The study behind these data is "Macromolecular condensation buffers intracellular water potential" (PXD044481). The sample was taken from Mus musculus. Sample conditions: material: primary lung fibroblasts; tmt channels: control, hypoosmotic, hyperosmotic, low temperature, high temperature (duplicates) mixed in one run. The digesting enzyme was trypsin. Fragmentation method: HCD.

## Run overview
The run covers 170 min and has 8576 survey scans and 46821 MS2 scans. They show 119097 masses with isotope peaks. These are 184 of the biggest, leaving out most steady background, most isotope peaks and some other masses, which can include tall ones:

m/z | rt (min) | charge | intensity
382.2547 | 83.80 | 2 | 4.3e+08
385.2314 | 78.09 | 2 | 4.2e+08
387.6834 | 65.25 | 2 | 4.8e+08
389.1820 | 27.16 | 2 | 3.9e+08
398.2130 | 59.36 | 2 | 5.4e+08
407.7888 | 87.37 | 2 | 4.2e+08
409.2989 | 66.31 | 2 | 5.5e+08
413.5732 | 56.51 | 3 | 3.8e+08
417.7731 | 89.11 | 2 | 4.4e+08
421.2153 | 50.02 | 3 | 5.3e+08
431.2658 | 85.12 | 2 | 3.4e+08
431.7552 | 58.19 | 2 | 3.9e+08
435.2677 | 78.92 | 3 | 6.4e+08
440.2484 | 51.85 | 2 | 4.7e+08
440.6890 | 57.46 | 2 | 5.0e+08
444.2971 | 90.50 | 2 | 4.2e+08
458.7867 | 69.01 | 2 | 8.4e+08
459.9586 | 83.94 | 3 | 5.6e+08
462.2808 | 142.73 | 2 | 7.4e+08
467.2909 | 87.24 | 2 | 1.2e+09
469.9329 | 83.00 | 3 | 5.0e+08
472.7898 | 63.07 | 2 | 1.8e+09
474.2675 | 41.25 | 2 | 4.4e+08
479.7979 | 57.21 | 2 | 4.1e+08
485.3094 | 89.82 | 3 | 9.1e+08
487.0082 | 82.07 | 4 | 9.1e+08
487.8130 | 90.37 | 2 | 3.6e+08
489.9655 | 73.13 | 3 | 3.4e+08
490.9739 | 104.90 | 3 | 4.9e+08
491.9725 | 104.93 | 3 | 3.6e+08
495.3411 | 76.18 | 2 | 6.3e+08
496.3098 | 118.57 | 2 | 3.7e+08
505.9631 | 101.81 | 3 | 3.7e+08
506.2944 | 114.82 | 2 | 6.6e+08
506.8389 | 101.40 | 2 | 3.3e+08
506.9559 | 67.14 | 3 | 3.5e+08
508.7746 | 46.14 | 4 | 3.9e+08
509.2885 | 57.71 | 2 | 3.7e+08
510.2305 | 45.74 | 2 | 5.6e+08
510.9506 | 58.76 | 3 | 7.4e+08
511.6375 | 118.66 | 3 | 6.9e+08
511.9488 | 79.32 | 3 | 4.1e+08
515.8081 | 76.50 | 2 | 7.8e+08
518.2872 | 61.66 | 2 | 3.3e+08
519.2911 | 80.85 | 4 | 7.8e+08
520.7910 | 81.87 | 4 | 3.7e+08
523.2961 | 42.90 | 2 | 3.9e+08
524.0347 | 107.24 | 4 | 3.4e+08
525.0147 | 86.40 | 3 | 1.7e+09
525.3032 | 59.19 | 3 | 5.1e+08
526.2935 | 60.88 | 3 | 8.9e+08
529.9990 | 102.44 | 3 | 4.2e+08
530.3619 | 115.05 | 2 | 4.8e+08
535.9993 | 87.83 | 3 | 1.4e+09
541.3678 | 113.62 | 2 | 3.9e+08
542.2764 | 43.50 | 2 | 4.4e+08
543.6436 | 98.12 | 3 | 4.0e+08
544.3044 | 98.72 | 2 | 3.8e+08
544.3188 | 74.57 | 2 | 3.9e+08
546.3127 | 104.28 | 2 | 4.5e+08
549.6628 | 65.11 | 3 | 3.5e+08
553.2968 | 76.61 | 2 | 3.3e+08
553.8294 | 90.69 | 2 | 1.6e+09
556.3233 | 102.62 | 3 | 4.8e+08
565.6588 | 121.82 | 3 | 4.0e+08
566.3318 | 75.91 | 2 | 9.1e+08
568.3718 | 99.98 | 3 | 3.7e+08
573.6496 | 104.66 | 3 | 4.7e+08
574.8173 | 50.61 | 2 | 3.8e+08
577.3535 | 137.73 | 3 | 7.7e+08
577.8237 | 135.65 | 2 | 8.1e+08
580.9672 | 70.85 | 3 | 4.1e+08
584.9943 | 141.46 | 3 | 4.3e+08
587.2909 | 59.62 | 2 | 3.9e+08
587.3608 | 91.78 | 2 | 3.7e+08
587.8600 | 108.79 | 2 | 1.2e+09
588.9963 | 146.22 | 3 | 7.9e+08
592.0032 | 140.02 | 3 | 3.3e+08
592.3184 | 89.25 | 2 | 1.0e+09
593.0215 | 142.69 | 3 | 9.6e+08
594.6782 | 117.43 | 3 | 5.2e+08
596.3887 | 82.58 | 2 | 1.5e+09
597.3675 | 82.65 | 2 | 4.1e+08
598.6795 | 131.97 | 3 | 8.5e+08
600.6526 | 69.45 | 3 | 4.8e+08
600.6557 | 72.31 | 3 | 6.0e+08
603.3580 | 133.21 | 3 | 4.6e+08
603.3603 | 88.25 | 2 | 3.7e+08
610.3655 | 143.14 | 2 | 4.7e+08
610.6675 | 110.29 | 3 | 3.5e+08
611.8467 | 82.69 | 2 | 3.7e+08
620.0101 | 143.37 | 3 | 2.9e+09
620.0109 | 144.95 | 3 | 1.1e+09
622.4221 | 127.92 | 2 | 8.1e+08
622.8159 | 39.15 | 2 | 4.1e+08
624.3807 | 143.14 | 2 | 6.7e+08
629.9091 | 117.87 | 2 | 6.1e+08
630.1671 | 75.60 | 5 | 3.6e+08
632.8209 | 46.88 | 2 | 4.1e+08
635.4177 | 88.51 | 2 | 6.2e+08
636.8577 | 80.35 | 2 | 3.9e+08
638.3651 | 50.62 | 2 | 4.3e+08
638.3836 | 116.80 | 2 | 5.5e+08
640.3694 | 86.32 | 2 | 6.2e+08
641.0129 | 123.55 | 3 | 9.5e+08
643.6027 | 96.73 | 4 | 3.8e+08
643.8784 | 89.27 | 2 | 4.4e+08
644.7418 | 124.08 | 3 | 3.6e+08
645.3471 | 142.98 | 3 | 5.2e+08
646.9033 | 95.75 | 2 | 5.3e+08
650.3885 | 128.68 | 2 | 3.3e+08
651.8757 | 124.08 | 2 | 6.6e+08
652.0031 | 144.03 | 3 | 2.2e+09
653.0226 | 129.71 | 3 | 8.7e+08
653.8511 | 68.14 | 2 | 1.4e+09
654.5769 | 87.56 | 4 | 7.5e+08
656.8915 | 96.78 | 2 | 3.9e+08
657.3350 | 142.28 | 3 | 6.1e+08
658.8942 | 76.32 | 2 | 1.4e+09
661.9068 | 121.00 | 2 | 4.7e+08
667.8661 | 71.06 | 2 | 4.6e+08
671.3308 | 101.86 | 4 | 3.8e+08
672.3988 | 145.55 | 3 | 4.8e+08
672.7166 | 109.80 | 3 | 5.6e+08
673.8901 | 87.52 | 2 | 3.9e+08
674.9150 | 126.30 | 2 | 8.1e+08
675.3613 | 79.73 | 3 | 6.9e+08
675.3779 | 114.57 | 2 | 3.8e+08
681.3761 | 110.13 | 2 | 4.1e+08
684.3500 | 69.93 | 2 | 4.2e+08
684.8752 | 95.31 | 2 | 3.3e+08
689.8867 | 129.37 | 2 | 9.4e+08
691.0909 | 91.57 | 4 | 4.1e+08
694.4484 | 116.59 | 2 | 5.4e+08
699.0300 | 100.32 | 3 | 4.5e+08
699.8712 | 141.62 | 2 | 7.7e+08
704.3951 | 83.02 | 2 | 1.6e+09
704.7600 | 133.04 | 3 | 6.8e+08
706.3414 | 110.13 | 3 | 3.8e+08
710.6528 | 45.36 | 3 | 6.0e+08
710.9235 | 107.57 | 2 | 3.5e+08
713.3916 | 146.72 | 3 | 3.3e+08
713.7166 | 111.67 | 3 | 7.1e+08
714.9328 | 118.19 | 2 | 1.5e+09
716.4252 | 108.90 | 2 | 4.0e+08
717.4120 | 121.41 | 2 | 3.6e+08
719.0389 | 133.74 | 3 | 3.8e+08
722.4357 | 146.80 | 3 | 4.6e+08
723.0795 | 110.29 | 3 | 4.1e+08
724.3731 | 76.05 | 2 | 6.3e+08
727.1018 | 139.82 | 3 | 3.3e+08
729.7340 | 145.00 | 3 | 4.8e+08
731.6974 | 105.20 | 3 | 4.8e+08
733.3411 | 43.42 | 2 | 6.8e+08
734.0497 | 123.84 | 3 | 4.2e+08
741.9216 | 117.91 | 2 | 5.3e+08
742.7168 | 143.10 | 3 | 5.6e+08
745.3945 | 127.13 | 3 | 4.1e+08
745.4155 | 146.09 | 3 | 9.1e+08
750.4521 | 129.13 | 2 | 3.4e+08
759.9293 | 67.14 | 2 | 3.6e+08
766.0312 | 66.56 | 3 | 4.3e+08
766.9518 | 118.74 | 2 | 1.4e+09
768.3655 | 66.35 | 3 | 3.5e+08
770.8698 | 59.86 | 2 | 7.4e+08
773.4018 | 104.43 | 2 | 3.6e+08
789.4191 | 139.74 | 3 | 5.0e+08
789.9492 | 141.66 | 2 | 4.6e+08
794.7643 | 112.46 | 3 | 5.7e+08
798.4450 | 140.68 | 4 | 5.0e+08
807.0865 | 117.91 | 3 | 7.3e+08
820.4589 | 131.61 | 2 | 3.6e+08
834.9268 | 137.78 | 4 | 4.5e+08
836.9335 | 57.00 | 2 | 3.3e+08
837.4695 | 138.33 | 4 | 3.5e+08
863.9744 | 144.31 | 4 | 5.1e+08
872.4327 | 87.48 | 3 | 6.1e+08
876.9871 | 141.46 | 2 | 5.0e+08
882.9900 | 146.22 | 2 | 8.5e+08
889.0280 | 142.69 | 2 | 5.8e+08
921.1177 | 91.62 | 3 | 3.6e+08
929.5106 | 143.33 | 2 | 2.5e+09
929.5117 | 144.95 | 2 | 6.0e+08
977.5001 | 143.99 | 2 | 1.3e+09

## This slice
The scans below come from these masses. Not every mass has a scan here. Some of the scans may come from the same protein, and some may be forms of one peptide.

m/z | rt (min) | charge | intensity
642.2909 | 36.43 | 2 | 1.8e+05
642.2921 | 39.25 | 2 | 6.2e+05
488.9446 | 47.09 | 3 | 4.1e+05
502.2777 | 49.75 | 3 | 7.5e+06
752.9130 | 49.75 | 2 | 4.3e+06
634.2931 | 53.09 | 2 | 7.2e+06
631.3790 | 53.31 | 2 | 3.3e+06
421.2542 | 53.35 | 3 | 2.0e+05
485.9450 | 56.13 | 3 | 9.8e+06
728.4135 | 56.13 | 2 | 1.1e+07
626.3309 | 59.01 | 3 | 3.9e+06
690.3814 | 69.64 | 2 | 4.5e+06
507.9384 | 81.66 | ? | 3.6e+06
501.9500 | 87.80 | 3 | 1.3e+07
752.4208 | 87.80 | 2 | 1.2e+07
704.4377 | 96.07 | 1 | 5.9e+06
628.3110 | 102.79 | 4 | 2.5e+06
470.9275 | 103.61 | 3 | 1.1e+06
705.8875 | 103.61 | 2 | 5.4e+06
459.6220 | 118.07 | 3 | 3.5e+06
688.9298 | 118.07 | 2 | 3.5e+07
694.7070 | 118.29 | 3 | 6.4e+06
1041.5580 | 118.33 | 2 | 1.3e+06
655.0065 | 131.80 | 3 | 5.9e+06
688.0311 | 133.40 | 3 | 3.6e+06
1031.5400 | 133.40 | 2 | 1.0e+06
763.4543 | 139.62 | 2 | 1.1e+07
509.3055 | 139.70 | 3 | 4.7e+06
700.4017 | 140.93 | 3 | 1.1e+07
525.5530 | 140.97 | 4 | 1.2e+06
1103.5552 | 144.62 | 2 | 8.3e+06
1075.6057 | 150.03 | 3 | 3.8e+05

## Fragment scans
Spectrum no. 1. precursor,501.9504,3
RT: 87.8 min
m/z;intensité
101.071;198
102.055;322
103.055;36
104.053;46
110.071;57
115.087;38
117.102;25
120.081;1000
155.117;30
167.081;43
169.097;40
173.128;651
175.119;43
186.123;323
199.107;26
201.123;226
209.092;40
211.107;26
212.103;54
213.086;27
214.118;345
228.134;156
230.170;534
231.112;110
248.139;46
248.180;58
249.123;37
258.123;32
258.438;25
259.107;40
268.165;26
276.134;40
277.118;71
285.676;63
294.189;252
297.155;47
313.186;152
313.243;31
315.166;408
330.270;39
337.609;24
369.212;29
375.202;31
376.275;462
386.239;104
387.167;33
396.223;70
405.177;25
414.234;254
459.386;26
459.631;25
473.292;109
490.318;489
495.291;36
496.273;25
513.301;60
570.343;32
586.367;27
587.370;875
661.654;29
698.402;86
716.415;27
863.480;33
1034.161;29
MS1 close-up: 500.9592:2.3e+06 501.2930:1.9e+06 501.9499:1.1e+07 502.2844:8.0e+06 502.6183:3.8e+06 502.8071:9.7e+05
Fragment matches: 376.275 -> y1 +K(tmt), 490.318 -> y2 +N, 587.370 -> y3 +P, 294.189 -> y3++, 716.415 -> y4 +E, 863.480 -> y5 +F, 496.273 -> y6++ +Q, 201.123 -> b2 +TV, 315.166 -> b3 +N, 414.234 -> b4 +V, 513.301 -> b5 +V, 473.292 -> y2-NH3, 570.343 -> y3-NH3, 285.676 -> y3-NH3++, 698.402 -> y4-H2O, 297.155 -> b3-H2O, 396.223 -> b4-H2O, 495.291 -> b5-H2O, 173.128 -> a2, 386.239 -> a4, 186.123 -> internal VN-CO, 212.103 -> internal PN, 214.118 -> internal VN, 228.134 -> internal VQ, 248.139 -> internal QF-CO, 249.123 -> internal FE-CO, 259.107 -> internal FE-H2O, 276.134 -> internal QF, 277.118 -> internal FE, 313.186 -> internal VNV, 375.202 -> internal VQF, 387.167 -> internal QFE-H2O, 405.177 -> internal QFE, 101.071 -> Q immonium, 102.055 -> E immonium, 120.081 -> F immonium, 230.170 -> cleaved tag
Call: TVNVVQFEPNK(tmt) (prob. 0.99)
Protein: Glycine--tRNA ligase (Gars1, Q9CZD3)

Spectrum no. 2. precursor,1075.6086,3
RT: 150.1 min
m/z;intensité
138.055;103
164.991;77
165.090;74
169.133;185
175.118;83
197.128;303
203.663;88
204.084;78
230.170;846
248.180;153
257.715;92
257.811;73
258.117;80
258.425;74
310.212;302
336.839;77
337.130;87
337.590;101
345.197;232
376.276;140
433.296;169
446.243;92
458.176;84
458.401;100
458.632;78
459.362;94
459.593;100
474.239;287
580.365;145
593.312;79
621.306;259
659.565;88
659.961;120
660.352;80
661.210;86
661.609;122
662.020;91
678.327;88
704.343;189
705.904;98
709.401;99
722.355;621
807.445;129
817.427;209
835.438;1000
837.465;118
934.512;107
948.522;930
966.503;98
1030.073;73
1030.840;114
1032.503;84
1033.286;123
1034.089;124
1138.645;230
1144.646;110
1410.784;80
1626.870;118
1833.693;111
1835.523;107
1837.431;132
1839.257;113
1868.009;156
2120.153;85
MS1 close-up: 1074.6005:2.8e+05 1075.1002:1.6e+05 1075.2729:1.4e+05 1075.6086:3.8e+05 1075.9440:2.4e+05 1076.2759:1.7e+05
Fragment matches: -
Call: no peptide assigned

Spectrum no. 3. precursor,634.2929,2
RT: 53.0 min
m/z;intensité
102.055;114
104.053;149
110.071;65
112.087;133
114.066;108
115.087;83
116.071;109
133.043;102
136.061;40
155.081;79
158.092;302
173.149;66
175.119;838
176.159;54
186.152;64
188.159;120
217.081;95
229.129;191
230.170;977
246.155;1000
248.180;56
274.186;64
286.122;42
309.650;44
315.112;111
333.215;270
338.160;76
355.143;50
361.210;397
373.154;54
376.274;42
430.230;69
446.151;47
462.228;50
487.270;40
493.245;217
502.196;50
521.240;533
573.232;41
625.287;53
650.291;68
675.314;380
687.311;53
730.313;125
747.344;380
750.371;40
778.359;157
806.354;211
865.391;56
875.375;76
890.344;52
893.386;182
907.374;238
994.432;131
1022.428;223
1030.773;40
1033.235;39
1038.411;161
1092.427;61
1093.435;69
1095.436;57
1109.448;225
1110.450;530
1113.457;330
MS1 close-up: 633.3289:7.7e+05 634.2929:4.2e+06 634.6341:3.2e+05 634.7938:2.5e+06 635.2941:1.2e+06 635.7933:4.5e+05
Fragment matches: 175.119 -> y1 +R, 246.155 -> y2 +A, 462.228 -> y4 +SE, 650.291 -> y6 +GM, 747.344 -> y7 +P, 907.374 -> y8 +C(cam), 361.210 -> b1 +(tmt)-M, 521.240 -> b2 +C(cam), 675.314 -> b4 +PG, 806.354 -> b5 +M, 893.386 -> b6 +S, 1022.428 -> b7 +E, 158.092 -> y1-NH3, 229.129 -> y2-NH3, 730.313 -> y7-NH3, 890.344 -> y8-NH3, 875.375 -> b6-H2O, 333.215 -> a1, 493.245 -> a2, 778.359 -> a5, 865.391 -> a6, 994.432 -> a7, 625.287 -> parent-H2O++, 155.081 -> internal PG, 217.081 -> internal SE, 286.122 -> internal PGM, 315.112 -> internal C(cam)PG, 373.154 -> internal PGMS, 446.151 -> internal C(cam)PGM, 502.196 -> internal PGMSE, 573.232 -> internal PGMSEA, 102.055 -> E immonium, 104.053 -> M immonium, 112.087 -> R-NH3 immonium, 133.043 -> C(cam) immonium, 230.170 -> cleaved tag
Call: (tmt)-MC(cam)PGMSEAR (prob. 0.99)
Protein: Mas-related G-protein coupled receptor member F (Mrgprf, Q8VCJ6)

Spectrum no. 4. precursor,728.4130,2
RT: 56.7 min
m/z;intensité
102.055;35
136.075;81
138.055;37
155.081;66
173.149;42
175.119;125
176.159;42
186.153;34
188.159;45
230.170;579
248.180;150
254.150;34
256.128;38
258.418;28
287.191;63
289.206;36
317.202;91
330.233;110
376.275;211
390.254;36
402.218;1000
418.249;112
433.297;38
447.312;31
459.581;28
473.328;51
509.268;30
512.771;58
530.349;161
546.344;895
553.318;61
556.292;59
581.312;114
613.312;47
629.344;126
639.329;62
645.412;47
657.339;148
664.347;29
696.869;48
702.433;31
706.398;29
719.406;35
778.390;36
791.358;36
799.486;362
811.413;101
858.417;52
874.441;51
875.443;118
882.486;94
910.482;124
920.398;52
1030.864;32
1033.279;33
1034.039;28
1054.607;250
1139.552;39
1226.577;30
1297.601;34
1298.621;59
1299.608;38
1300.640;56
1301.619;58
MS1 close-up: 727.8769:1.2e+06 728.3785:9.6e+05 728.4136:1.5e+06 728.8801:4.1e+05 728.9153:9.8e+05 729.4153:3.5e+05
Fragment matches: 376.275 -> y1 +K(tmt), 433.297 -> y2 +G, 546.344 -> y3 +P(ox), 645.412 -> y4 +V, 702.433 -> y5 +G, 799.486 -> y6 +P, 1054.607 -> y9 +PGT, 287.191 -> b1 +(tmt)-G, 402.218 -> b2 +D, 556.292 -> b4 +PG, 657.339 -> b5 +T, 811.413 -> b7 +PG, 910.482 -> b8 +V, 639.329 -> b5-H2O, 629.344 -> a5, 882.486 -> a8, 719.406 -> parent-H2O++, 155.081 -> internal PG, 254.150 -> internal PGV, 256.128 -> internal PGT, 509.268 -> internal PGTPGV, 230.170 -> cleaved tag
Call: (tmt)-GDPGTPGVP(ox)GK(tmt) (prob. 0.90)
Protein: Collagen alpha-1(IV) chain (Col4a1, P02463)

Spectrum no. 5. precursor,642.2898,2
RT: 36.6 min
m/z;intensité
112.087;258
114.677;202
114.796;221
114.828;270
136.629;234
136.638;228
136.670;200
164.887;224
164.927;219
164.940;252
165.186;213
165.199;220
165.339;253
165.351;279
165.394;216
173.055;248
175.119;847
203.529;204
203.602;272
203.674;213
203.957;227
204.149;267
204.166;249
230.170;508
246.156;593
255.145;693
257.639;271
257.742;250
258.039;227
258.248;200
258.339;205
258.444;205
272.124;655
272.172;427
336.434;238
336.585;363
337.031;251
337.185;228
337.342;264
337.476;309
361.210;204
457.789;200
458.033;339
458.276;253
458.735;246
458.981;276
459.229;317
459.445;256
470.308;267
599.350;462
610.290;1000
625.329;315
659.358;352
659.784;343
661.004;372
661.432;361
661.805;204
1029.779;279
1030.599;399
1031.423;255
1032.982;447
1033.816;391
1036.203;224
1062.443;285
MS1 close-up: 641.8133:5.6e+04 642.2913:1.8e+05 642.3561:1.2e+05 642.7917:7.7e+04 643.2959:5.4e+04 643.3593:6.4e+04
Compared with scan 3, the neutral mass is about 15.99 Da heavier. Shared peaks include scan 3's b1, y1 and y2.
Fragment matches: 175.119 -> y1 +R, 246.156 -> y2 +A, 361.210 -> b1 +(tmt)-M, 610.290 -> parent-CH4SO++, 112.087 -> R-NH3 immonium, 230.170 -> cleaved tag
Call: (tmt)-MC(cam)PGM(ox)SEAR (prob. 0.70); or (tmt)-M(ox)C(cam)PGMSEAR (prob. 0.15)
The peaks do not settle the modification site.
Protein: Mas-related G-protein coupled receptor member F (Mrgprf, Q8VCJ6)

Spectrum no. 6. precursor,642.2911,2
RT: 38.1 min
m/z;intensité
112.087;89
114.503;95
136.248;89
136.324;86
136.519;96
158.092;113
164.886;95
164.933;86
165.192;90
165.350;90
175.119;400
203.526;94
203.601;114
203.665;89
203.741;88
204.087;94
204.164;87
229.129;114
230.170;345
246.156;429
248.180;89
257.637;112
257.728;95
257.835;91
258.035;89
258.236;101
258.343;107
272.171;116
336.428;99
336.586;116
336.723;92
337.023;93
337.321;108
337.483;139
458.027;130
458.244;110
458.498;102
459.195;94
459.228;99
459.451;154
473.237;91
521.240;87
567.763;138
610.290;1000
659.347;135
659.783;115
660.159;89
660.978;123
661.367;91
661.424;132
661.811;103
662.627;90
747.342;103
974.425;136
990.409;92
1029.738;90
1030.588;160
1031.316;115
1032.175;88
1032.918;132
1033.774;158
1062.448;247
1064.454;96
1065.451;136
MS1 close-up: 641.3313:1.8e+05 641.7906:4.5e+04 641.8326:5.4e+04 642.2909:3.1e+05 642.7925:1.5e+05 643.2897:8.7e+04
Against scan 3, this peptide measures about 16.00 Da heavier. Recurring here: scan 3's y1, y2 and y7.
Fragment matches: 175.119 -> y1 +R, 246.156 -> y2 +A, 747.342 -> y7, 158.092 -> y1-NH3, 229.129 -> y2-NH3, 473.237 -> b2-CH4SO, 974.425 -> b7-CH4SO, 610.290 -> parent-CH4SO++, 112.087 -> R-NH3 immonium, 230.170 -> cleaved tag
Call: (tmt)-M(ox)C(cam)PGMSEAR (prob. 0.60); or (tmt)-MC(cam)PGM(ox)SEAR (prob. 0.30)
The peaks do not settle the modification site.
Protein: Mas-related G-protein coupled receptor member F (Mrgprf, Q8VCJ6)

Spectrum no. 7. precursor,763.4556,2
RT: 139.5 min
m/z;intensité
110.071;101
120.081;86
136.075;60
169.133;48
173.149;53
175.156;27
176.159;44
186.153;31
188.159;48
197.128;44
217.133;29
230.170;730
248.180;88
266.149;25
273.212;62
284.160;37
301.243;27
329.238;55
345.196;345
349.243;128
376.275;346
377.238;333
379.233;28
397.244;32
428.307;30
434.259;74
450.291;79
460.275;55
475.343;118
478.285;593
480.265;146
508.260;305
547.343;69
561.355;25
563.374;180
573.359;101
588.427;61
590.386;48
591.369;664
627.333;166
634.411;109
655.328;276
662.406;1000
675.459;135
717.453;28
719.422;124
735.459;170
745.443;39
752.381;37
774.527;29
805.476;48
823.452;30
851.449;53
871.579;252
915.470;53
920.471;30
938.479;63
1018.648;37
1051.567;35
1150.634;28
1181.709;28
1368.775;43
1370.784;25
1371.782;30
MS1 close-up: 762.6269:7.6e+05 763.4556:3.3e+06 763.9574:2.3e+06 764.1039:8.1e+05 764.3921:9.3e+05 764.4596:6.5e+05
Fragment matches: 376.275 -> y1 +K(tmt), 475.343 -> y2 +V, 588.427 -> y3 +L, 675.459 -> y4 +S, 774.527 -> y5 +V, 871.579 -> y6 +P, 1018.648 -> y7 +F, 1181.709 -> y8 +Y, 345.196 -> b1 +(tmt)-D, 508.260 -> b2 +Y, 655.328 -> b3 +F, 752.381 -> b4 +P, 851.449 -> b5 +V, 938.479 -> b6 +S, 1051.567 -> b7 +L, 1150.634 -> b8 +V, 920.471 -> b6-H2O, 480.265 -> a2, 627.333 -> a3, 823.452 -> a5, 169.133 -> internal PV-CO, 197.128 -> internal PV, 266.149 -> internal PVS-H2O, 284.160 -> internal PVS, 397.244 -> internal PVSL, 120.081 -> F immonium, 136.075 -> Y immonium, 230.170 -> cleaved tag
Call: (tmt)-DYFPVSLVK(tmt) (prob. 0.99)
Protein: 2-acylglycerol O-acyltransferase 2 (Mogat2, Q80W94)

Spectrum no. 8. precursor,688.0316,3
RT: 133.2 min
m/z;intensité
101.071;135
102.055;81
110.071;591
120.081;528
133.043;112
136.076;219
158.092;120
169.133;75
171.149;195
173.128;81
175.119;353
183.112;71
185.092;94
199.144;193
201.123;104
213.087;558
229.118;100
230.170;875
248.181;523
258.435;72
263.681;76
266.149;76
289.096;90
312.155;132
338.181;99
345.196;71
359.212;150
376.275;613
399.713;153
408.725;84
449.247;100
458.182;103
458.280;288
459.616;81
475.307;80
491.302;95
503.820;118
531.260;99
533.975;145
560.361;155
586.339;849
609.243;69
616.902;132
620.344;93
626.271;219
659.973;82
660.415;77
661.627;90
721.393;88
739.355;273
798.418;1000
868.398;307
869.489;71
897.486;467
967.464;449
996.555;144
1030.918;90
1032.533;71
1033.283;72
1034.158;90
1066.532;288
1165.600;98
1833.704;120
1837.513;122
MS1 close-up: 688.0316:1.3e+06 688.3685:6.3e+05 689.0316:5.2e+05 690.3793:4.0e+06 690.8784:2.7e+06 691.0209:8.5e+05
Fragment matches: 175.119 -> y1 +R, 338.181 -> y2 +Y, 626.271 -> y4 +C(cam)Q, 739.355 -> y5 +L, 868.398 -> y6 +E, 967.464 -> y7 +V, 1066.532 -> y8 +V, 1165.600 -> y9 +V, 359.212 -> b1 +(tmt)-E, 458.280 -> b2 +V, 586.339 -> b3 +Q, 798.418 -> b5 +PD, 897.486 -> b6 +V, 996.555 -> b7 +V, 158.092 -> y1-NH3, 609.243 -> y4-NH3, 869.489 -> a6, 171.149 -> internal VV-CO, 185.092 -> internal PD-CO, 199.144 -> internal VV, 201.123 -> internal VE-CO, 213.087 -> internal PD, 229.118 -> internal VE, 289.096 -> internal C(cam)Q, 312.155 -> internal PDV, 101.071 -> Q immonium, 102.055 -> E immonium, 133.043 -> C(cam) immonium, 136.076 -> Y immonium, 230.170 -> cleaved tag
Call: (tmt)-EVQPDVVVVELC(cam)QYR (prob. 0.99)
Protein: TraB domain-containing protein (Trabd, Q99JY4)

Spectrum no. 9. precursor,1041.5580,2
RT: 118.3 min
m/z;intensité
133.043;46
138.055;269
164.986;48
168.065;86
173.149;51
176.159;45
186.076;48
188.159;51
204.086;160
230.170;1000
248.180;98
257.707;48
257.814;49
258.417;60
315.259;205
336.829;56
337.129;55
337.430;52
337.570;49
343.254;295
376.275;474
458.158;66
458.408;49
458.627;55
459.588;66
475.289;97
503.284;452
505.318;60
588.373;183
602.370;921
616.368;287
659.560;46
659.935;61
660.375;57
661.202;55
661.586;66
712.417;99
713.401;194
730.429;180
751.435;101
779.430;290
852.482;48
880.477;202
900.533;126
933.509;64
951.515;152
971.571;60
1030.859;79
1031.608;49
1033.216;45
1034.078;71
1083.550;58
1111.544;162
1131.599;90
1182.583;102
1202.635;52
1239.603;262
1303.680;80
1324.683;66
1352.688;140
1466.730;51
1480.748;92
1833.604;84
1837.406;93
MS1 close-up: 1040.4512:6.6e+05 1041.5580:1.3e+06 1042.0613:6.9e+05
Fragment matches: 376.275 -> y1 +K(tmt), 505.318 -> y2 +E, 602.370 -> y3 +P, 730.429 -> y4 +Q, 900.533 -> y6 +GI, 971.571 -> y7 +A, 1131.599 -> y8 +C(cam), 1202.635 -> y9 +A, 1303.680 -> y10 +T, 343.254 -> b1 +(tmt)-L, 503.284 -> b2 +C(cam), 616.368 -> b3 +L, 779.430 -> b4 +Y, 880.477 -> b5 +T, 951.515 -> b6 +A, 1111.544 -> b7 +C(cam), 1182.583 -> b8 +A, 1239.603 -> b9 +G, 1352.688 -> b10 +I, 1480.748 -> b11 +Q, 712.417 -> y4-H2O, 713.401 -> y4-NH3, 933.509 -> b6-H2O, 315.259 -> a1, 475.289 -> a2, 588.373 -> a3, 751.435 -> a4, 852.482 -> a5, 1083.550 -> a7, 133.043 -> C(cam) immonium, 230.170 -> cleaved tag
Call: (tmt)-LC(cam)LYTAC(cam)AGIQPEK(tmt) (prob. 0.99)
Protein: NAD-dependent malic enzyme, mitochondrial (Me2, Q99KE1)

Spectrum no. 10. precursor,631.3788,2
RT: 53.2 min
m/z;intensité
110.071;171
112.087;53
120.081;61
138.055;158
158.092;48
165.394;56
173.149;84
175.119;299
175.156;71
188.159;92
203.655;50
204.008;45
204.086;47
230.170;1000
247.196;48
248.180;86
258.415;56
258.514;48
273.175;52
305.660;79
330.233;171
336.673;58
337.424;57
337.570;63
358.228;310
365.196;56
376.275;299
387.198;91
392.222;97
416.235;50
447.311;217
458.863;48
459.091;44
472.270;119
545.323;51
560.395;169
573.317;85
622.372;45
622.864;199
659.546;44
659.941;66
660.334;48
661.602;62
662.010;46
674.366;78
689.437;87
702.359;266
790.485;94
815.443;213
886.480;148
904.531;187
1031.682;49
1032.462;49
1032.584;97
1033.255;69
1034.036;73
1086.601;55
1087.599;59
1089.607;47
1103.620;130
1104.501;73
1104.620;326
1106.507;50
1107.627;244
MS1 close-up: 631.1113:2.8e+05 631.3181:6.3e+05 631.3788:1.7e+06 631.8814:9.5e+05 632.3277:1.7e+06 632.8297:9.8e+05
Fragment matches: 376.275 -> y1 +K(tmt), 447.311 -> y2 +A, 560.395 -> y3 +L, 689.437 -> y4 +E, 790.485 -> y5 +T, 904.531 -> y6 +N, 358.228 -> b1 +(tmt)-Q, 472.270 -> b2 +N, 573.317 -> b3 +T, 702.359 -> b4 +E, 815.443 -> b5 +L, 886.480 -> b6 +A, 330.233 -> a1, 545.323 -> a3, 674.366 -> a4, 622.372 -> parent-H2O++, 622.864 -> parent-NH3++, 230.170 -> cleaved tag
Call: (tmt)-QNTELAK(tmt) (prob. 0.99)
Protein: Ribosome-binding protein 1 (Rrbp1, Q99PL5)

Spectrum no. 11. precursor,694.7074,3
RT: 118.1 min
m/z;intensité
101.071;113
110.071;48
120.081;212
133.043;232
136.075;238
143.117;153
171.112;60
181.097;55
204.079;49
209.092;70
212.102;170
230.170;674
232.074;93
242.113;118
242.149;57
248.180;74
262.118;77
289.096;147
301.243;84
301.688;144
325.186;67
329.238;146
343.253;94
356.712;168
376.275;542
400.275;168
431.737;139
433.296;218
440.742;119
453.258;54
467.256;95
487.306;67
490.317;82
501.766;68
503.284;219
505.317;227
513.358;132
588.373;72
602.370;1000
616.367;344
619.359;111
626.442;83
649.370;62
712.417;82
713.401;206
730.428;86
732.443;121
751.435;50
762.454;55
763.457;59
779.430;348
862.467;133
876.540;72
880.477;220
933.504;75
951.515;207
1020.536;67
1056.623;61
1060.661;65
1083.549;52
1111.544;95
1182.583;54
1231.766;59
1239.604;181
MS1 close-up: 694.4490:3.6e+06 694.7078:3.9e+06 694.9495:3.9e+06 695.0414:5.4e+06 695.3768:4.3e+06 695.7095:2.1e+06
Same neutral mass as scan 9, at another charge and at about the same time. Recurring here: that scan's b6, b7, b8, b9, y1, y2, y3 and y4.
Fragment matches: 376.275 -> y1 +K(tmt), 505.317 -> y2 +E, 602.370 -> y3 +P, 301.688 -> y3++, 730.428 -> y4 +Q, 343.253 -> b1 +(tmt)-L, 503.284 -> b2 +C(cam), 616.367 -> b3 +L, 779.430 -> b4 +Y, 880.477 -> b5 +T, 951.515 -> b6 +A, 1111.544 -> b7 +C(cam), 1182.583 -> b8 +A, 1239.604 -> b9 +G, 487.306 -> y2-H2O, 712.417 -> y4-H2O, 713.401 -> y4-NH3, 356.712 -> y4-H2O++, 862.467 -> b5-H2O, 933.504 -> b6-H2O, 588.373 -> a3, 751.435 -> a4, 1083.549 -> a7, 143.117 -> internal GI-CO, 171.112 -> internal GI, 204.079 -> internal AC(cam)-CO, 232.074 -> internal AC(cam), 242.149 -> internal IQ, 289.096 -> internal C(cam)AG, 101.071 -> Q immonium, 133.043 -> C(cam) immonium, 136.075 -> Y immonium, 230.170 -> cleaved tag
Call: (tmt)-LC(cam)LYTAC(cam)AGIQPEK(tmt) (prob. 0.99)
Protein: NAD-dependent malic enzyme, mitochondrial (Me2, Q99KE1)

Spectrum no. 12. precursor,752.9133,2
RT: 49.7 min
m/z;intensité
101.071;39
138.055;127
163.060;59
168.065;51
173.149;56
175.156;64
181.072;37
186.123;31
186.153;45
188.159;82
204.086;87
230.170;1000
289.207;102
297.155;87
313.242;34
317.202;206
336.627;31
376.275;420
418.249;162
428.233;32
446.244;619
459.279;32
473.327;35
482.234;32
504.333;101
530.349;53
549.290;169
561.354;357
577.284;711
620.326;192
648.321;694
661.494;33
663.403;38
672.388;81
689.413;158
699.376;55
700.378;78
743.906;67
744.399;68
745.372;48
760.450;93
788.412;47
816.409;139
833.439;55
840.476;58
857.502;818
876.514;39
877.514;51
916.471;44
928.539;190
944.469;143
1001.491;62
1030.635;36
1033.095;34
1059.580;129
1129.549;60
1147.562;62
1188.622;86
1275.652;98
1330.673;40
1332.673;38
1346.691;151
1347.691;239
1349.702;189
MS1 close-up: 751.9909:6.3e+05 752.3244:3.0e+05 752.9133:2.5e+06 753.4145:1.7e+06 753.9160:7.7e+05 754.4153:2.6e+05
Fragment matches: 376.275 -> y1 +K(tmt), 504.333 -> y2 +Q, 561.354 -> y3 +G, 689.413 -> y4 +Q, 760.450 -> y5 +A, 857.502 -> y6 +P, 928.539 -> y7 +A, 1059.580 -> y8 +M, 1188.622 -> y9 +E, 317.202 -> b1 +(tmt)-S, 446.244 -> b2 +E, 577.284 -> b3 +M, 648.321 -> b4 +A, 745.372 -> b5 +P, 816.409 -> b6 +A, 944.469 -> b7 +Q, 1001.491 -> b8 +G, 1129.549 -> b9 +Q, 672.388 -> y4-NH3, 840.476 -> y6-NH3, 428.233 -> b2-H2O, 289.207 -> a1, 418.249 -> a2, 549.290 -> a3, 620.326 -> a4, 788.412 -> a6, 916.471 -> a7, 743.906 -> parent-H2O++, 744.399 -> parent-NH3++, 297.155 -> internal PAQ, 482.234 -> internal PAQGQ, 101.071 -> Q immonium, 230.170 -> cleaved tag
Call: (tmt)-SEMAPAQGQK(tmt) (prob. 0.99)
Protein: Ribosome-binding protein 1 (Rrbp1, Q99PL5)

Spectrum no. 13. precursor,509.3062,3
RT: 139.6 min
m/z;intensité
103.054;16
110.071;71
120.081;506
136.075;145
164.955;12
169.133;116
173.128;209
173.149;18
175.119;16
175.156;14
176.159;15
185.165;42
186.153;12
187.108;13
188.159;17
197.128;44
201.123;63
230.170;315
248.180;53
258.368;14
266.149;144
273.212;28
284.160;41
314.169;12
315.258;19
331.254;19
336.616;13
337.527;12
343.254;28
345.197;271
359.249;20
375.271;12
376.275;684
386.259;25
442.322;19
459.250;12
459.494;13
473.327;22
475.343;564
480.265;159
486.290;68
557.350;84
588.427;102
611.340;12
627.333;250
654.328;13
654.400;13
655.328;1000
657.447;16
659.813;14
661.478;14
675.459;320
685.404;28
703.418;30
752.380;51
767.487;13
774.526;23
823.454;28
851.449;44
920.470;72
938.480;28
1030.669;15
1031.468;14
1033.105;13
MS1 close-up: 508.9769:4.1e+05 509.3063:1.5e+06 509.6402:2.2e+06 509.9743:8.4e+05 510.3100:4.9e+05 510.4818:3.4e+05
Same neutral mass as scan 7, in a different charge state and at about the same time. Shared peaks include that scan's b4, b5, b6, y1, y2, y3, y4 and y5.
Fragment matches: 376.275 -> y1 +K(tmt), 475.343 -> y2 +V, 588.427 -> y3 +L, 675.459 -> y4 +S, 774.526 -> y5 +V, 345.197 -> b1 +(tmt)-D, 655.328 -> b3 +YF, 752.380 -> b4 +P, 851.449 -> b5 +V, 938.480 -> b6 +S, 359.249 -> y1-NH3, 657.447 -> y4-H2O, 920.470 -> b6-H2O, 480.265 -> a2, 627.333 -> a3, 823.454 -> a5, 169.133 -> internal PV-CO, 173.128 -> internal SL-CO, 187.108 -> internal VS, 197.128 -> internal PV, 201.123 -> internal SL, 266.149 -> internal PVS-H2O, 284.160 -> internal PVS, 120.081 -> F immonium, 136.075 -> Y immonium, 230.170 -> cleaved tag
Call: (tmt)-DYFPVSLVK(tmt) (prob. 0.99)
Protein: 2-acylglycerol O-acyltransferase 2 (Mogat2, Q80W94)

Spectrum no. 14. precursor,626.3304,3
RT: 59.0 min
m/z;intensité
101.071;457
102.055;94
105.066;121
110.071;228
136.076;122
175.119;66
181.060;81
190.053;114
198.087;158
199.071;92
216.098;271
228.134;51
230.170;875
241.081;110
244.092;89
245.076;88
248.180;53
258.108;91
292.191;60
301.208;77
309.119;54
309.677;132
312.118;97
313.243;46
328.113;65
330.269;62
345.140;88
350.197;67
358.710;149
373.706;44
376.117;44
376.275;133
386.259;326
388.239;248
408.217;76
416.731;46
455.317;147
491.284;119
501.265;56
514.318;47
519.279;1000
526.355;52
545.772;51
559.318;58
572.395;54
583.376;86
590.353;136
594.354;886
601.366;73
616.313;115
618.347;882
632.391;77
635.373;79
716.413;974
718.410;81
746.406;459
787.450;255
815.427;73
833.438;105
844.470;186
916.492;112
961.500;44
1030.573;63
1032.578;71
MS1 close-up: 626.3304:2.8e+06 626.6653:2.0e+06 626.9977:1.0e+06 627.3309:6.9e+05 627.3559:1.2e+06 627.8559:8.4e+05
Fragment matches: 716.413 -> y4, 358.710 -> y4++, 787.450 -> y5 +A, 916.492 -> y6 +E, 301.208 -> b1 +(tmt)-A, 388.239 -> b2 +S, 519.279 -> b3 +M, 618.347 -> b4 +V, 746.406 -> b5 +Q, 833.438 -> b6 +S, 961.500 -> b7 +Q, 244.092 -> y2-H2O, 245.076 -> y2-NH3, 350.197 -> y4-NH3++, 501.265 -> b3-H2O, 815.427 -> b6-H2O, 491.284 -> a3, 590.353 -> a4, 718.410 -> a5, 198.087 -> internal QS-H2O, 216.098 -> internal QS, 228.134 -> internal VQ, 258.108 -> internal QE, 345.140 -> internal SQE, 455.317 -> internal PK(tmt), 526.355 -> internal APK(tmt), 583.376 -> internal PK(tmt)Q, 101.071 -> Q immonium, 102.055 -> E immonium, 230.170 -> cleaved tag
Call: (tmt)-ASMVQSQEAPK(tmt)QD (prob. 0.99)
Protein: Ribosome-binding protein 1 (Rrbp1, Q99PL5)

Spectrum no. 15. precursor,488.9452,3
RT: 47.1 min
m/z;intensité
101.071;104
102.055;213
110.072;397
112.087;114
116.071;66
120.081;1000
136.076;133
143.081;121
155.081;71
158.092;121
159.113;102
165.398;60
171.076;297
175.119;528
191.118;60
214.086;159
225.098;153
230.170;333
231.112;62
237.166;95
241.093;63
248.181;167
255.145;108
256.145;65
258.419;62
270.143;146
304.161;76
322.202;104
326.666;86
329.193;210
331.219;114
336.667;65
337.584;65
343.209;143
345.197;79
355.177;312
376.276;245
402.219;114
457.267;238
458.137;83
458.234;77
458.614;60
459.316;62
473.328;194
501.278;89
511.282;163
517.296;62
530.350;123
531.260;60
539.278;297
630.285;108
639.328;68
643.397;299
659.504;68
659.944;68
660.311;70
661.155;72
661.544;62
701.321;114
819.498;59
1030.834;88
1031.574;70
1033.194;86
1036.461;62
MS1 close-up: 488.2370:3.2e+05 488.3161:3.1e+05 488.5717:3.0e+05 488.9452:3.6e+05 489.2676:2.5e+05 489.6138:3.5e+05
Fragment matches: 376.276 -> y1 +K(tmt), 473.328 -> y2 +P, 237.166 -> y2++, 530.350 -> y3 +G, 643.397 -> y4 +P(ox), 322.202 -> y4++, 345.197 -> b1 +(tmt)-D, 402.219 -> b2 +G, 539.278 -> b3 +H, 270.143 -> b3++, 326.666 -> b4++ +P(ox), 355.177 -> b5++ +G, 511.282 -> a3, 110.072 -> H immonium, 230.170 -> cleaved tag
Call: (tmt)-DGHP(ox)GLP(ox)GPK(tmt) (prob. 0.90)
Protein: Collagen alpha-1(IV) chain (Col4a1, P02463)

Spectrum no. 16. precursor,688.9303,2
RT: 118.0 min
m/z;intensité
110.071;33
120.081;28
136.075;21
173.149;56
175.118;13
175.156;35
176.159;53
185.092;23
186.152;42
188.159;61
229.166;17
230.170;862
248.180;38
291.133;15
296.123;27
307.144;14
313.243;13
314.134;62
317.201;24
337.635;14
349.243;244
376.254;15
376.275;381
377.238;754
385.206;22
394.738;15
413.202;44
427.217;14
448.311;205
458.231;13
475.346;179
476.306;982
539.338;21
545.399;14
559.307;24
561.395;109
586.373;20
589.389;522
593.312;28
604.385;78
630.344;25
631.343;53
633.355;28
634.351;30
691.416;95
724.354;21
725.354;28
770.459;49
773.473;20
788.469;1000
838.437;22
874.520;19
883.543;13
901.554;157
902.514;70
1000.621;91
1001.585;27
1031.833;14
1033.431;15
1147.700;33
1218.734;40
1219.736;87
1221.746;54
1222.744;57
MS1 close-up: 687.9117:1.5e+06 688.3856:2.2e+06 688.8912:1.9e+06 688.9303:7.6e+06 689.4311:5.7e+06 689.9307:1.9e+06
Fragment matches: 376.275 -> y1 +K(tmt), 475.346 -> y2 +V, 604.385 -> y3 +E, 691.416 -> y4 +S, 788.469 -> y5 +P, 394.738 -> y5++, 901.554 -> y6 +I, 1000.621 -> y7 +V, 377.238 -> b1 +(tmt)-F, 476.306 -> b2 +V, 589.389 -> b3 +I, 773.473 -> b5 +PS, 902.514 -> b6 +E, 1001.585 -> b7 +V, 586.373 -> y3-H2O, 770.459 -> y5-H2O, 883.543 -> y6-H2O, 349.243 -> a1, 448.311 -> a2, 561.395 -> a3, 874.520 -> a6, 185.092 -> internal PS, 296.123 -> internal PSE-H2O, 314.134 -> internal PSE, 413.202 -> internal PSEV, 427.217 -> internal IPSE, 120.081 -> F immonium, 230.170 -> cleaved tag
Call: (tmt)-FVIPSEVK(tmt) (prob. 0.99)
Protein: Bridge-like lipid transfer protein family member 3B (Bltp3b, A2RSJ4)

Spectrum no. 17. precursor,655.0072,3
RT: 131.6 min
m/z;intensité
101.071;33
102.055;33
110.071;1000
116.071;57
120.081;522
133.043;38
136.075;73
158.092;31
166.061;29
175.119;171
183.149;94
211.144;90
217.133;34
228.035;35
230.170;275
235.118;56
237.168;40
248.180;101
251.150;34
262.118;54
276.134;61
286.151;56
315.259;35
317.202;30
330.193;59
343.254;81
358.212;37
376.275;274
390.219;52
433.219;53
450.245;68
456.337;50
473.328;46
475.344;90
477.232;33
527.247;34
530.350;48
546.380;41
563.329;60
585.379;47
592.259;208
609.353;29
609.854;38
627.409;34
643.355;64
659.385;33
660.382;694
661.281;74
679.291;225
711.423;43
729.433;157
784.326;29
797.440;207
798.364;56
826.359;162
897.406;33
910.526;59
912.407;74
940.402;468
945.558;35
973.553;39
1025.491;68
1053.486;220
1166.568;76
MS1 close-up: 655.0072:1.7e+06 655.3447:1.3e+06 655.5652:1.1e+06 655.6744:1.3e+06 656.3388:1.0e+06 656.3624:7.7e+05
Fragment matches: 175.119 -> y1 +R, 450.245 -> y3 +FQ, 563.329 -> y4 +I, 660.382 -> y5 +P, 797.440 -> y6 +H, 910.526 -> y7 +L, 317.202 -> b1 +(tmt)-S, 477.232 -> b2 +C(cam), 592.259 -> b3 +D, 679.291 -> b4 +S, 826.359 -> b5 +F, 940.402 -> b6 +N, 1053.486 -> b7 +L, 1166.568 -> b8 +L, 158.092 -> y1-NH3, 286.151 -> y2-NH3, 433.219 -> y3-NH3, 643.355 -> y5-NH3, 661.281 -> b4-H2O, 798.364 -> a5, 912.407 -> a6, 1025.491 -> a7, 183.149 -> internal PI-CO, 211.144 -> internal PI, 235.118 -> internal HP, 251.150 -> internal LH, 262.118 -> internal FN, 276.134 -> internal FQ, 358.212 -> internal PIF, 101.071 -> Q immonium, 110.071 -> H immonium, 120.081 -> F immonium, 133.043 -> C(cam) immonium, 230.170 -> cleaved tag
Call: (tmt)-SC(cam)DSFNLLHPIFQR (prob. 0.99)
Protein: Bridge-like lipid transfer protein family member 3B (Bltp3b, A2RSJ4)

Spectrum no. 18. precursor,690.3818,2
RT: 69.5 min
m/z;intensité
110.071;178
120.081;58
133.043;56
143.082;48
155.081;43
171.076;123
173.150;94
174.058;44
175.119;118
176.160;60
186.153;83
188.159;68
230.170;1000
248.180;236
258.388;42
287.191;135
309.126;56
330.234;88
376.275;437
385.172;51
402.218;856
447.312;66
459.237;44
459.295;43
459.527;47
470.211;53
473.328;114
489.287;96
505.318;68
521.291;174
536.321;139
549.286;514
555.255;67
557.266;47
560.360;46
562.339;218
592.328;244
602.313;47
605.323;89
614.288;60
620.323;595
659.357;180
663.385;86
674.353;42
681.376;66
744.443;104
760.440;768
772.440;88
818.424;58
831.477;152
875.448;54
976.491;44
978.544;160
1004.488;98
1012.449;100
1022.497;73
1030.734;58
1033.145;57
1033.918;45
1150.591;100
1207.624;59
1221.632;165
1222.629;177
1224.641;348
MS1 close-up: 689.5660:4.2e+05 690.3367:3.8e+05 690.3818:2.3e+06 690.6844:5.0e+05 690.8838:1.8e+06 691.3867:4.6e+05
Fragment matches: 376.275 -> y1 +K(tmt), 505.318 -> y2 +E, 562.339 -> y3 +G, 663.385 -> y4 +T, 760.440 -> y5 +P, 831.477 -> y6 +A, 978.544 -> y7 +F, 287.191 -> b1 +(tmt)-G, 402.218 -> b2 +D, 549.286 -> b3 +F, 620.323 -> b4 +A, 818.424 -> b6 +PT, 875.448 -> b7 +G, 1004.488 -> b8 +E, 602.313 -> b4-H2O, 521.291 -> a3, 592.328 -> a4, 976.491 -> a8, 681.376 -> parent-H2O++, 385.172 -> internal PTGE, 120.081 -> F immonium, 230.170 -> cleaved tag
Call: (tmt)-GDFAPTGEK(tmt) (prob. 0.99)
Protein: Collagen alpha-1(IV) chain (Col4a1, P02463)

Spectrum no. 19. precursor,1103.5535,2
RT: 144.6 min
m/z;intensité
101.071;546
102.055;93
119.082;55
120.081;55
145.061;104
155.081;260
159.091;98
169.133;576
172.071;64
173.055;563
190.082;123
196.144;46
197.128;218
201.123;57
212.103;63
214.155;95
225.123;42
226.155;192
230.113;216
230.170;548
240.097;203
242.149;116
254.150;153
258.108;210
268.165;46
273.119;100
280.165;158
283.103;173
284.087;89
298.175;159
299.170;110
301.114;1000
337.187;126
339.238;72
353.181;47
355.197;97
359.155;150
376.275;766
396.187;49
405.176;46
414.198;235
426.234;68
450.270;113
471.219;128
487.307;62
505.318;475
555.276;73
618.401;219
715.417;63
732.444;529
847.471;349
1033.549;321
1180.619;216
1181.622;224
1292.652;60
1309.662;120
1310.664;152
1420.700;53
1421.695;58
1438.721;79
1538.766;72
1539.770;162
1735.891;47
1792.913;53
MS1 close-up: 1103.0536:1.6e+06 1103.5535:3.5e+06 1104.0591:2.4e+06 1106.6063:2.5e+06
Fragment matches: -
Call: no confident match

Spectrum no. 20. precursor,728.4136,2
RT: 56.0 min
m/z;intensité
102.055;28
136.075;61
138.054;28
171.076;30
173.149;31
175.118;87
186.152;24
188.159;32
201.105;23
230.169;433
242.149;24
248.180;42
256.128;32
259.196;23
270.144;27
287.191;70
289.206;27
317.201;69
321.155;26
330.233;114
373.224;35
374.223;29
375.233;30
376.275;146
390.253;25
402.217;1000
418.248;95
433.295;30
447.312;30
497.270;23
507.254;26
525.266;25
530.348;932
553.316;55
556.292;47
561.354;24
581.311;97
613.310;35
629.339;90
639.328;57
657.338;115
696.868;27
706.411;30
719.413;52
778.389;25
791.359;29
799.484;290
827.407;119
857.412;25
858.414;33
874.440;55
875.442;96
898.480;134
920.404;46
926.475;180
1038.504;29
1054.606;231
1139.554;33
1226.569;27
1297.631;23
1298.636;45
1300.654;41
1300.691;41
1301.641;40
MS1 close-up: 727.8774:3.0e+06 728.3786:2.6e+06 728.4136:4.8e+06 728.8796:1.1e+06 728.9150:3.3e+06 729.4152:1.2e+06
The same precursor as scan 4. A modification may sit on another residue here, which would move the fragments between the two sites. Shared peaks include scan 4's b1, b2, b4, b5, y1, y2, y6 and y9.
Fragment matches: 376.275 -> y1 +K(tmt), 433.295 -> y2 +G, 530.348 -> y3 +P, 799.484 -> y6 +P(ox)GV, 1054.606 -> y9 +PGT, 287.191 -> b1 +(tmt)-G, 402.217 -> b2 +D, 556.292 -> b4 +PG, 657.338 -> b5 +T, 827.407 -> b7 +P(ox)G, 926.475 -> b8 +V, 639.328 -> b5-H2O, 259.196 -> a1, 374.223 -> a2, 629.339 -> a5, 898.480 -> a8, 719.413 -> parent-H2O++, 171.076 -> internal P(ox)G, 256.128 -> internal PGT, 270.144 -> internal P(ox)GV, 525.266 -> internal PGTP(ox)GV, 230.169 -> cleaved tag
Call: (tmt)-GDPGTP(ox)GVPGK(tmt) (prob. 0.75)
Protein: Collagen alpha-1(IV) chain (Col4a1, P02463), if the peptide is right

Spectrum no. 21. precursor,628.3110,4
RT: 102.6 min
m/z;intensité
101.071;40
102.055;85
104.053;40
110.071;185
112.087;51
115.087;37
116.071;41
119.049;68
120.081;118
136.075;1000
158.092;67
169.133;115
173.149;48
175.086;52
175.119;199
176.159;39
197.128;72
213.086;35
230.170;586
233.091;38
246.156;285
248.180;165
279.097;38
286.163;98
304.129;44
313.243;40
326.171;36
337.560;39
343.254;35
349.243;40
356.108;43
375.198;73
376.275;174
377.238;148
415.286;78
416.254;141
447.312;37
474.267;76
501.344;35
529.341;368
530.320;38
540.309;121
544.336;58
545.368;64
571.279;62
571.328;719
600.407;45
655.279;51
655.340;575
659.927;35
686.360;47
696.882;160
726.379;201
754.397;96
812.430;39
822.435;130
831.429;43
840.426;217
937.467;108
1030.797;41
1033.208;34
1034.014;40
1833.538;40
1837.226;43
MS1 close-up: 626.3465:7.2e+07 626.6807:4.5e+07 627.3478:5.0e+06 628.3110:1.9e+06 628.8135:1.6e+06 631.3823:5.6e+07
Fragment matches: 175.119 -> y1 +R, 246.156 -> y2 +A, 375.198 -> y3 +E, 474.267 -> y4 +V, 571.328 -> y5 +P, 286.163 -> y5++, 686.360 -> y6 +D, 696.882 -> y10++, 754.397 -> y11++ +D, 377.238 -> b1 +(tmt)-F, 540.309 -> b2 +Y, 655.340 -> b3 +D, 726.379 -> b4 +A, 840.426 -> b5 +N, 831.429 -> b10++, 158.092 -> y1-NH3, 822.435 -> b10-H2O++, 349.243 -> a1, 812.430 -> a5, 530.320 -> internal DGK(tmt), 544.336 -> internal GK(tmt)E, 102.055 -> E immonium, 112.087 -> R-NH3 immonium, 120.081 -> F immonium, 136.075 -> Y immonium
Call: (tmt)-FYDANYDGK(tmt)EYDPVEAR (prob. 0.99)
Protein: Microtubule-associated protein RP/EB family member 2 (Mapre2, Q8R001)

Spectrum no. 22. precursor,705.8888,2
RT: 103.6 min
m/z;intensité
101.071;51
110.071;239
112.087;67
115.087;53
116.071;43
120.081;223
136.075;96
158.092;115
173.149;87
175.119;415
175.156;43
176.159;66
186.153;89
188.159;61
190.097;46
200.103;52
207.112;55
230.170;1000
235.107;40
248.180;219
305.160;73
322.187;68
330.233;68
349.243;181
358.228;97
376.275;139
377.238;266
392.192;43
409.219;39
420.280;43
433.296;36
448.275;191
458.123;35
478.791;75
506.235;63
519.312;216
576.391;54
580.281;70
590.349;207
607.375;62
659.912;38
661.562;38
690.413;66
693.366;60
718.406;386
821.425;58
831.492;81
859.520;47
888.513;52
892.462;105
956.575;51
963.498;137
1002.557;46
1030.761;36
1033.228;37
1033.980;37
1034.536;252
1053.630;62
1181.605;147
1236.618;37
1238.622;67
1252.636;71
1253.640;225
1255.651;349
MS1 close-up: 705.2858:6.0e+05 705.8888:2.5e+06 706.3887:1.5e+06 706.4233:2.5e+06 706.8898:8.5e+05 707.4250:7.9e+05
Fragment matches: 175.119 -> y1 +R, 322.187 -> y2 +F, 409.219 -> y3 +S, 580.281 -> y5 +GN, 693.366 -> y6 +I, 821.425 -> y7 +Q, 892.462 -> y8 +A, 963.498 -> y9 +A, 1034.536 -> y10 +A, 377.238 -> b1 +(tmt)-F, 448.275 -> b2 +A, 519.312 -> b3 +A, 590.349 -> b4 +A, 718.406 -> b5 +Q, 831.492 -> b6 +I, 888.513 -> b7 +G, 1002.557 -> b8 +N, 158.092 -> y1-NH3, 305.160 -> y2-NH3, 392.192 -> y3-NH3, 506.235 -> y4-NH3, 349.243 -> a1, 420.280 -> a2, 690.413 -> a5, 200.103 -> internal AQ, 207.112 -> internal SF-CO, 235.107 -> internal SF, 101.071 -> Q immonium, 112.087 -> R-NH3 immonium, 120.081 -> F immonium, 230.170 -> cleaved tag
Call: (tmt)-FAAAQIGNSFR (prob. 0.99)
Protein: Glycine--tRNA ligase (Gars1, Q9CZD3)

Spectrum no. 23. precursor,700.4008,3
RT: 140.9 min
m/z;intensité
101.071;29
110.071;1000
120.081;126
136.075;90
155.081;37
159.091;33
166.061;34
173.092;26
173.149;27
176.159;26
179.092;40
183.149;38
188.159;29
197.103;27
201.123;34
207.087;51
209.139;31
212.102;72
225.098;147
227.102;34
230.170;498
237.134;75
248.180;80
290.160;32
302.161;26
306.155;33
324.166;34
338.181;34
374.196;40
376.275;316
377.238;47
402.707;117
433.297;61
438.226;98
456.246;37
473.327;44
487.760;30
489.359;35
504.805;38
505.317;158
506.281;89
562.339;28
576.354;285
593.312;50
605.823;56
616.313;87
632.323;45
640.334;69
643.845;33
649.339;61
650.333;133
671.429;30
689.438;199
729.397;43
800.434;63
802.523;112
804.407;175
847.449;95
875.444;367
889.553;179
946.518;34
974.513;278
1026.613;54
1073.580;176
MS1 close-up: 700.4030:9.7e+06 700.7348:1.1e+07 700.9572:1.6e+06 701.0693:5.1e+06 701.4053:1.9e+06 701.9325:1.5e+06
Fragment matches: 376.275 -> y1 +K(tmt), 505.317 -> y2 +E, 576.354 -> y3 +A, 689.438 -> y4 +L, 802.523 -> y5 +L, 889.553 -> y6 +S, 1026.613 -> y7 +H, 377.238 -> b1 +(tmt)-F, 506.281 -> b2 +E, 593.312 -> b3 +S, 650.333 -> b4 +G, 804.407 -> b6 +PG, 875.444 -> b7 +A, 974.513 -> b8 +V, 1073.580 -> b9 +V, 605.823 -> b10++ +H, 649.339 -> b11++ +S, 671.429 -> y4-H2O, 504.805 -> y7-H2O++, 632.323 -> b4-H2O, 640.334 -> b11-H2O++, 847.449 -> a7, 946.518 -> a8, 155.081 -> internal GP, 197.103 -> internal HS-CO, 201.123 -> internal SL, 207.087 -> internal HS-H2O, 209.139 -> internal VH-CO, 212.102 -> internal GPG, 225.098 -> internal HS, 237.134 -> internal VH, 306.155 -> internal VHS-H2O, 324.166 -> internal VHS, 338.181 -> internal HSL, 110.071 -> H immonium, 120.081 -> F immonium, 230.170 -> cleaved tag
Call: (tmt)-FESGPGAVVHSLLAEK(tmt) (prob. 0.99)
Protein: Bridge-like lipid transfer protein family member 3B (Bltp3b, A2RSJ4)

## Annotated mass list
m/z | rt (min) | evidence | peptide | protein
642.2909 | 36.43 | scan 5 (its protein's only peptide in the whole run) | (tmt)-MC(cam)PGM(ox)SEAR (site uncertain) | Mrgprf (rests on one peptide)
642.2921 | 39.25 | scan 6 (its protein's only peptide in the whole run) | (tmt)-M(ox)C(cam)PGMSEAR (site uncertain) | Mrgprf (rests on one peptide)
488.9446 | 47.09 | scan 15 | (tmt)-DGHP(ox)GLP(ox)GPK(tmt) | Col4a1
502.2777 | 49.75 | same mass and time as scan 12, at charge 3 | (tmt)-SEMAPAQGQK(tmt) | Rrbp1
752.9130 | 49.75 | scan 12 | (tmt)-SEMAPAQGQK(tmt) | Rrbp1
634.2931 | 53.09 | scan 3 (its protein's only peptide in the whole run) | (tmt)-MC(cam)PGMSEAR | Mrgprf (rests on one peptide)
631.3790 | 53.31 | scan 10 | (tmt)-QNTELAK(tmt) | Rrbp1
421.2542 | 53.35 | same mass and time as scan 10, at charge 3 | (tmt)-QNTELAK(tmt) | Rrbp1
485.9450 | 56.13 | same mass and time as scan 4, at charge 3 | (tmt)-GDPGTPGVP(ox)GK(tmt) | Col4a1
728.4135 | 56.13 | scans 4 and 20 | (tmt)-GDPGTPGVP(ox)GK(tmt) | Col4a1
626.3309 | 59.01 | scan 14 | (tmt)-ASMVQSQEAPK(tmt)QD | Rrbp1
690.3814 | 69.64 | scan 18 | (tmt)-GDFAPTGEK(tmt) | Col4a1
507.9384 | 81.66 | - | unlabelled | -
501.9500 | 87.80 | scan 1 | TVNVVQFEPNK(tmt) | Gars1
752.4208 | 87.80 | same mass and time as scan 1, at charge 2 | TVNVVQFEPNK(tmt) | Gars1
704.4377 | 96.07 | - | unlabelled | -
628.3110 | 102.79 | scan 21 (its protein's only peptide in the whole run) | (tmt)-FYDANYDGK(tmt)EYDPVEAR | Mapre2 (rests on one peptide)
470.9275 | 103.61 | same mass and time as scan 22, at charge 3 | (tmt)-FAAAQIGNSFR | Gars1
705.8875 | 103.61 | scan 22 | (tmt)-FAAAQIGNSFR | Gars1
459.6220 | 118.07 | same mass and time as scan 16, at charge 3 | (tmt)-FVIPSEVK(tmt) | Bltp3b
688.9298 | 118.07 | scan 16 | (tmt)-FVIPSEVK(tmt) | Bltp3b
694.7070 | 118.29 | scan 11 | (tmt)-LC(cam)LYTAC(cam)AGIQPEK(tmt) | Me2
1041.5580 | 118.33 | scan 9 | (tmt)-LC(cam)LYTAC(cam)AGIQPEK(tmt) | Me2
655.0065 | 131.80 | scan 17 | (tmt)-SC(cam)DSFNLLHPIFQR | Bltp3b
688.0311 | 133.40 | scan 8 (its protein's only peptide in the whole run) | (tmt)-EVQPDVVVVELC(cam)QYR | Trabd (rests on one peptide)
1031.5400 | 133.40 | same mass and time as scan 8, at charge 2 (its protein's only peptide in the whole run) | (tmt)-EVQPDVVVVELC(cam)QYR | Trabd (rests on one peptide)
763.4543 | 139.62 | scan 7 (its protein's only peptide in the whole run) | (tmt)-DYFPVSLVK(tmt) | Mogat2 (rests on one peptide)
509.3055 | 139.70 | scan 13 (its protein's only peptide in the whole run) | (tmt)-DYFPVSLVK(tmt) | Mogat2 (rests on one peptide)
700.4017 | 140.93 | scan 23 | (tmt)-FESGPGAVVHSLLAEK(tmt) | Bltp3b
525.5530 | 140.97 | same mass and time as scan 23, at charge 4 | (tmt)-FESGPGAVVHSLLAEK(tmt) | Bltp3b
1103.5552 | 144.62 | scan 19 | unlabelled | -
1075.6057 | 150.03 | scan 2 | unlabelled | -

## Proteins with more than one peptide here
- Scans 1 and 22: 2 peptides of Glycine--tRNA ligase (Gars1, Q9CZD3). These scans cover residues 311-321 and 481-491 of its 729 residues.
- Scans 4, 15 and 18: 3 peptides of Collagen alpha-1(IV) chain (Col4a1, P02463). These scans cover residues 252-260, 564-573 and 969-979 of its 1669 residues. Scan 20 may belong here too.
- Scans 10, 12 and 14: 3 peptides of Ribosome-binding protein 1 (Rrbp1, Q99PL5). These scans cover residues 803-825 and 1023-1029 of its 1605 residues.
- Scans 16, 17 and 23: 3 peptides of Bridge-like lipid transfer protein family member 3B (Bltp3b, A2RSJ4). These scans cover residues 582-589, 646-659 and 1257-1272 of its 1457 residues.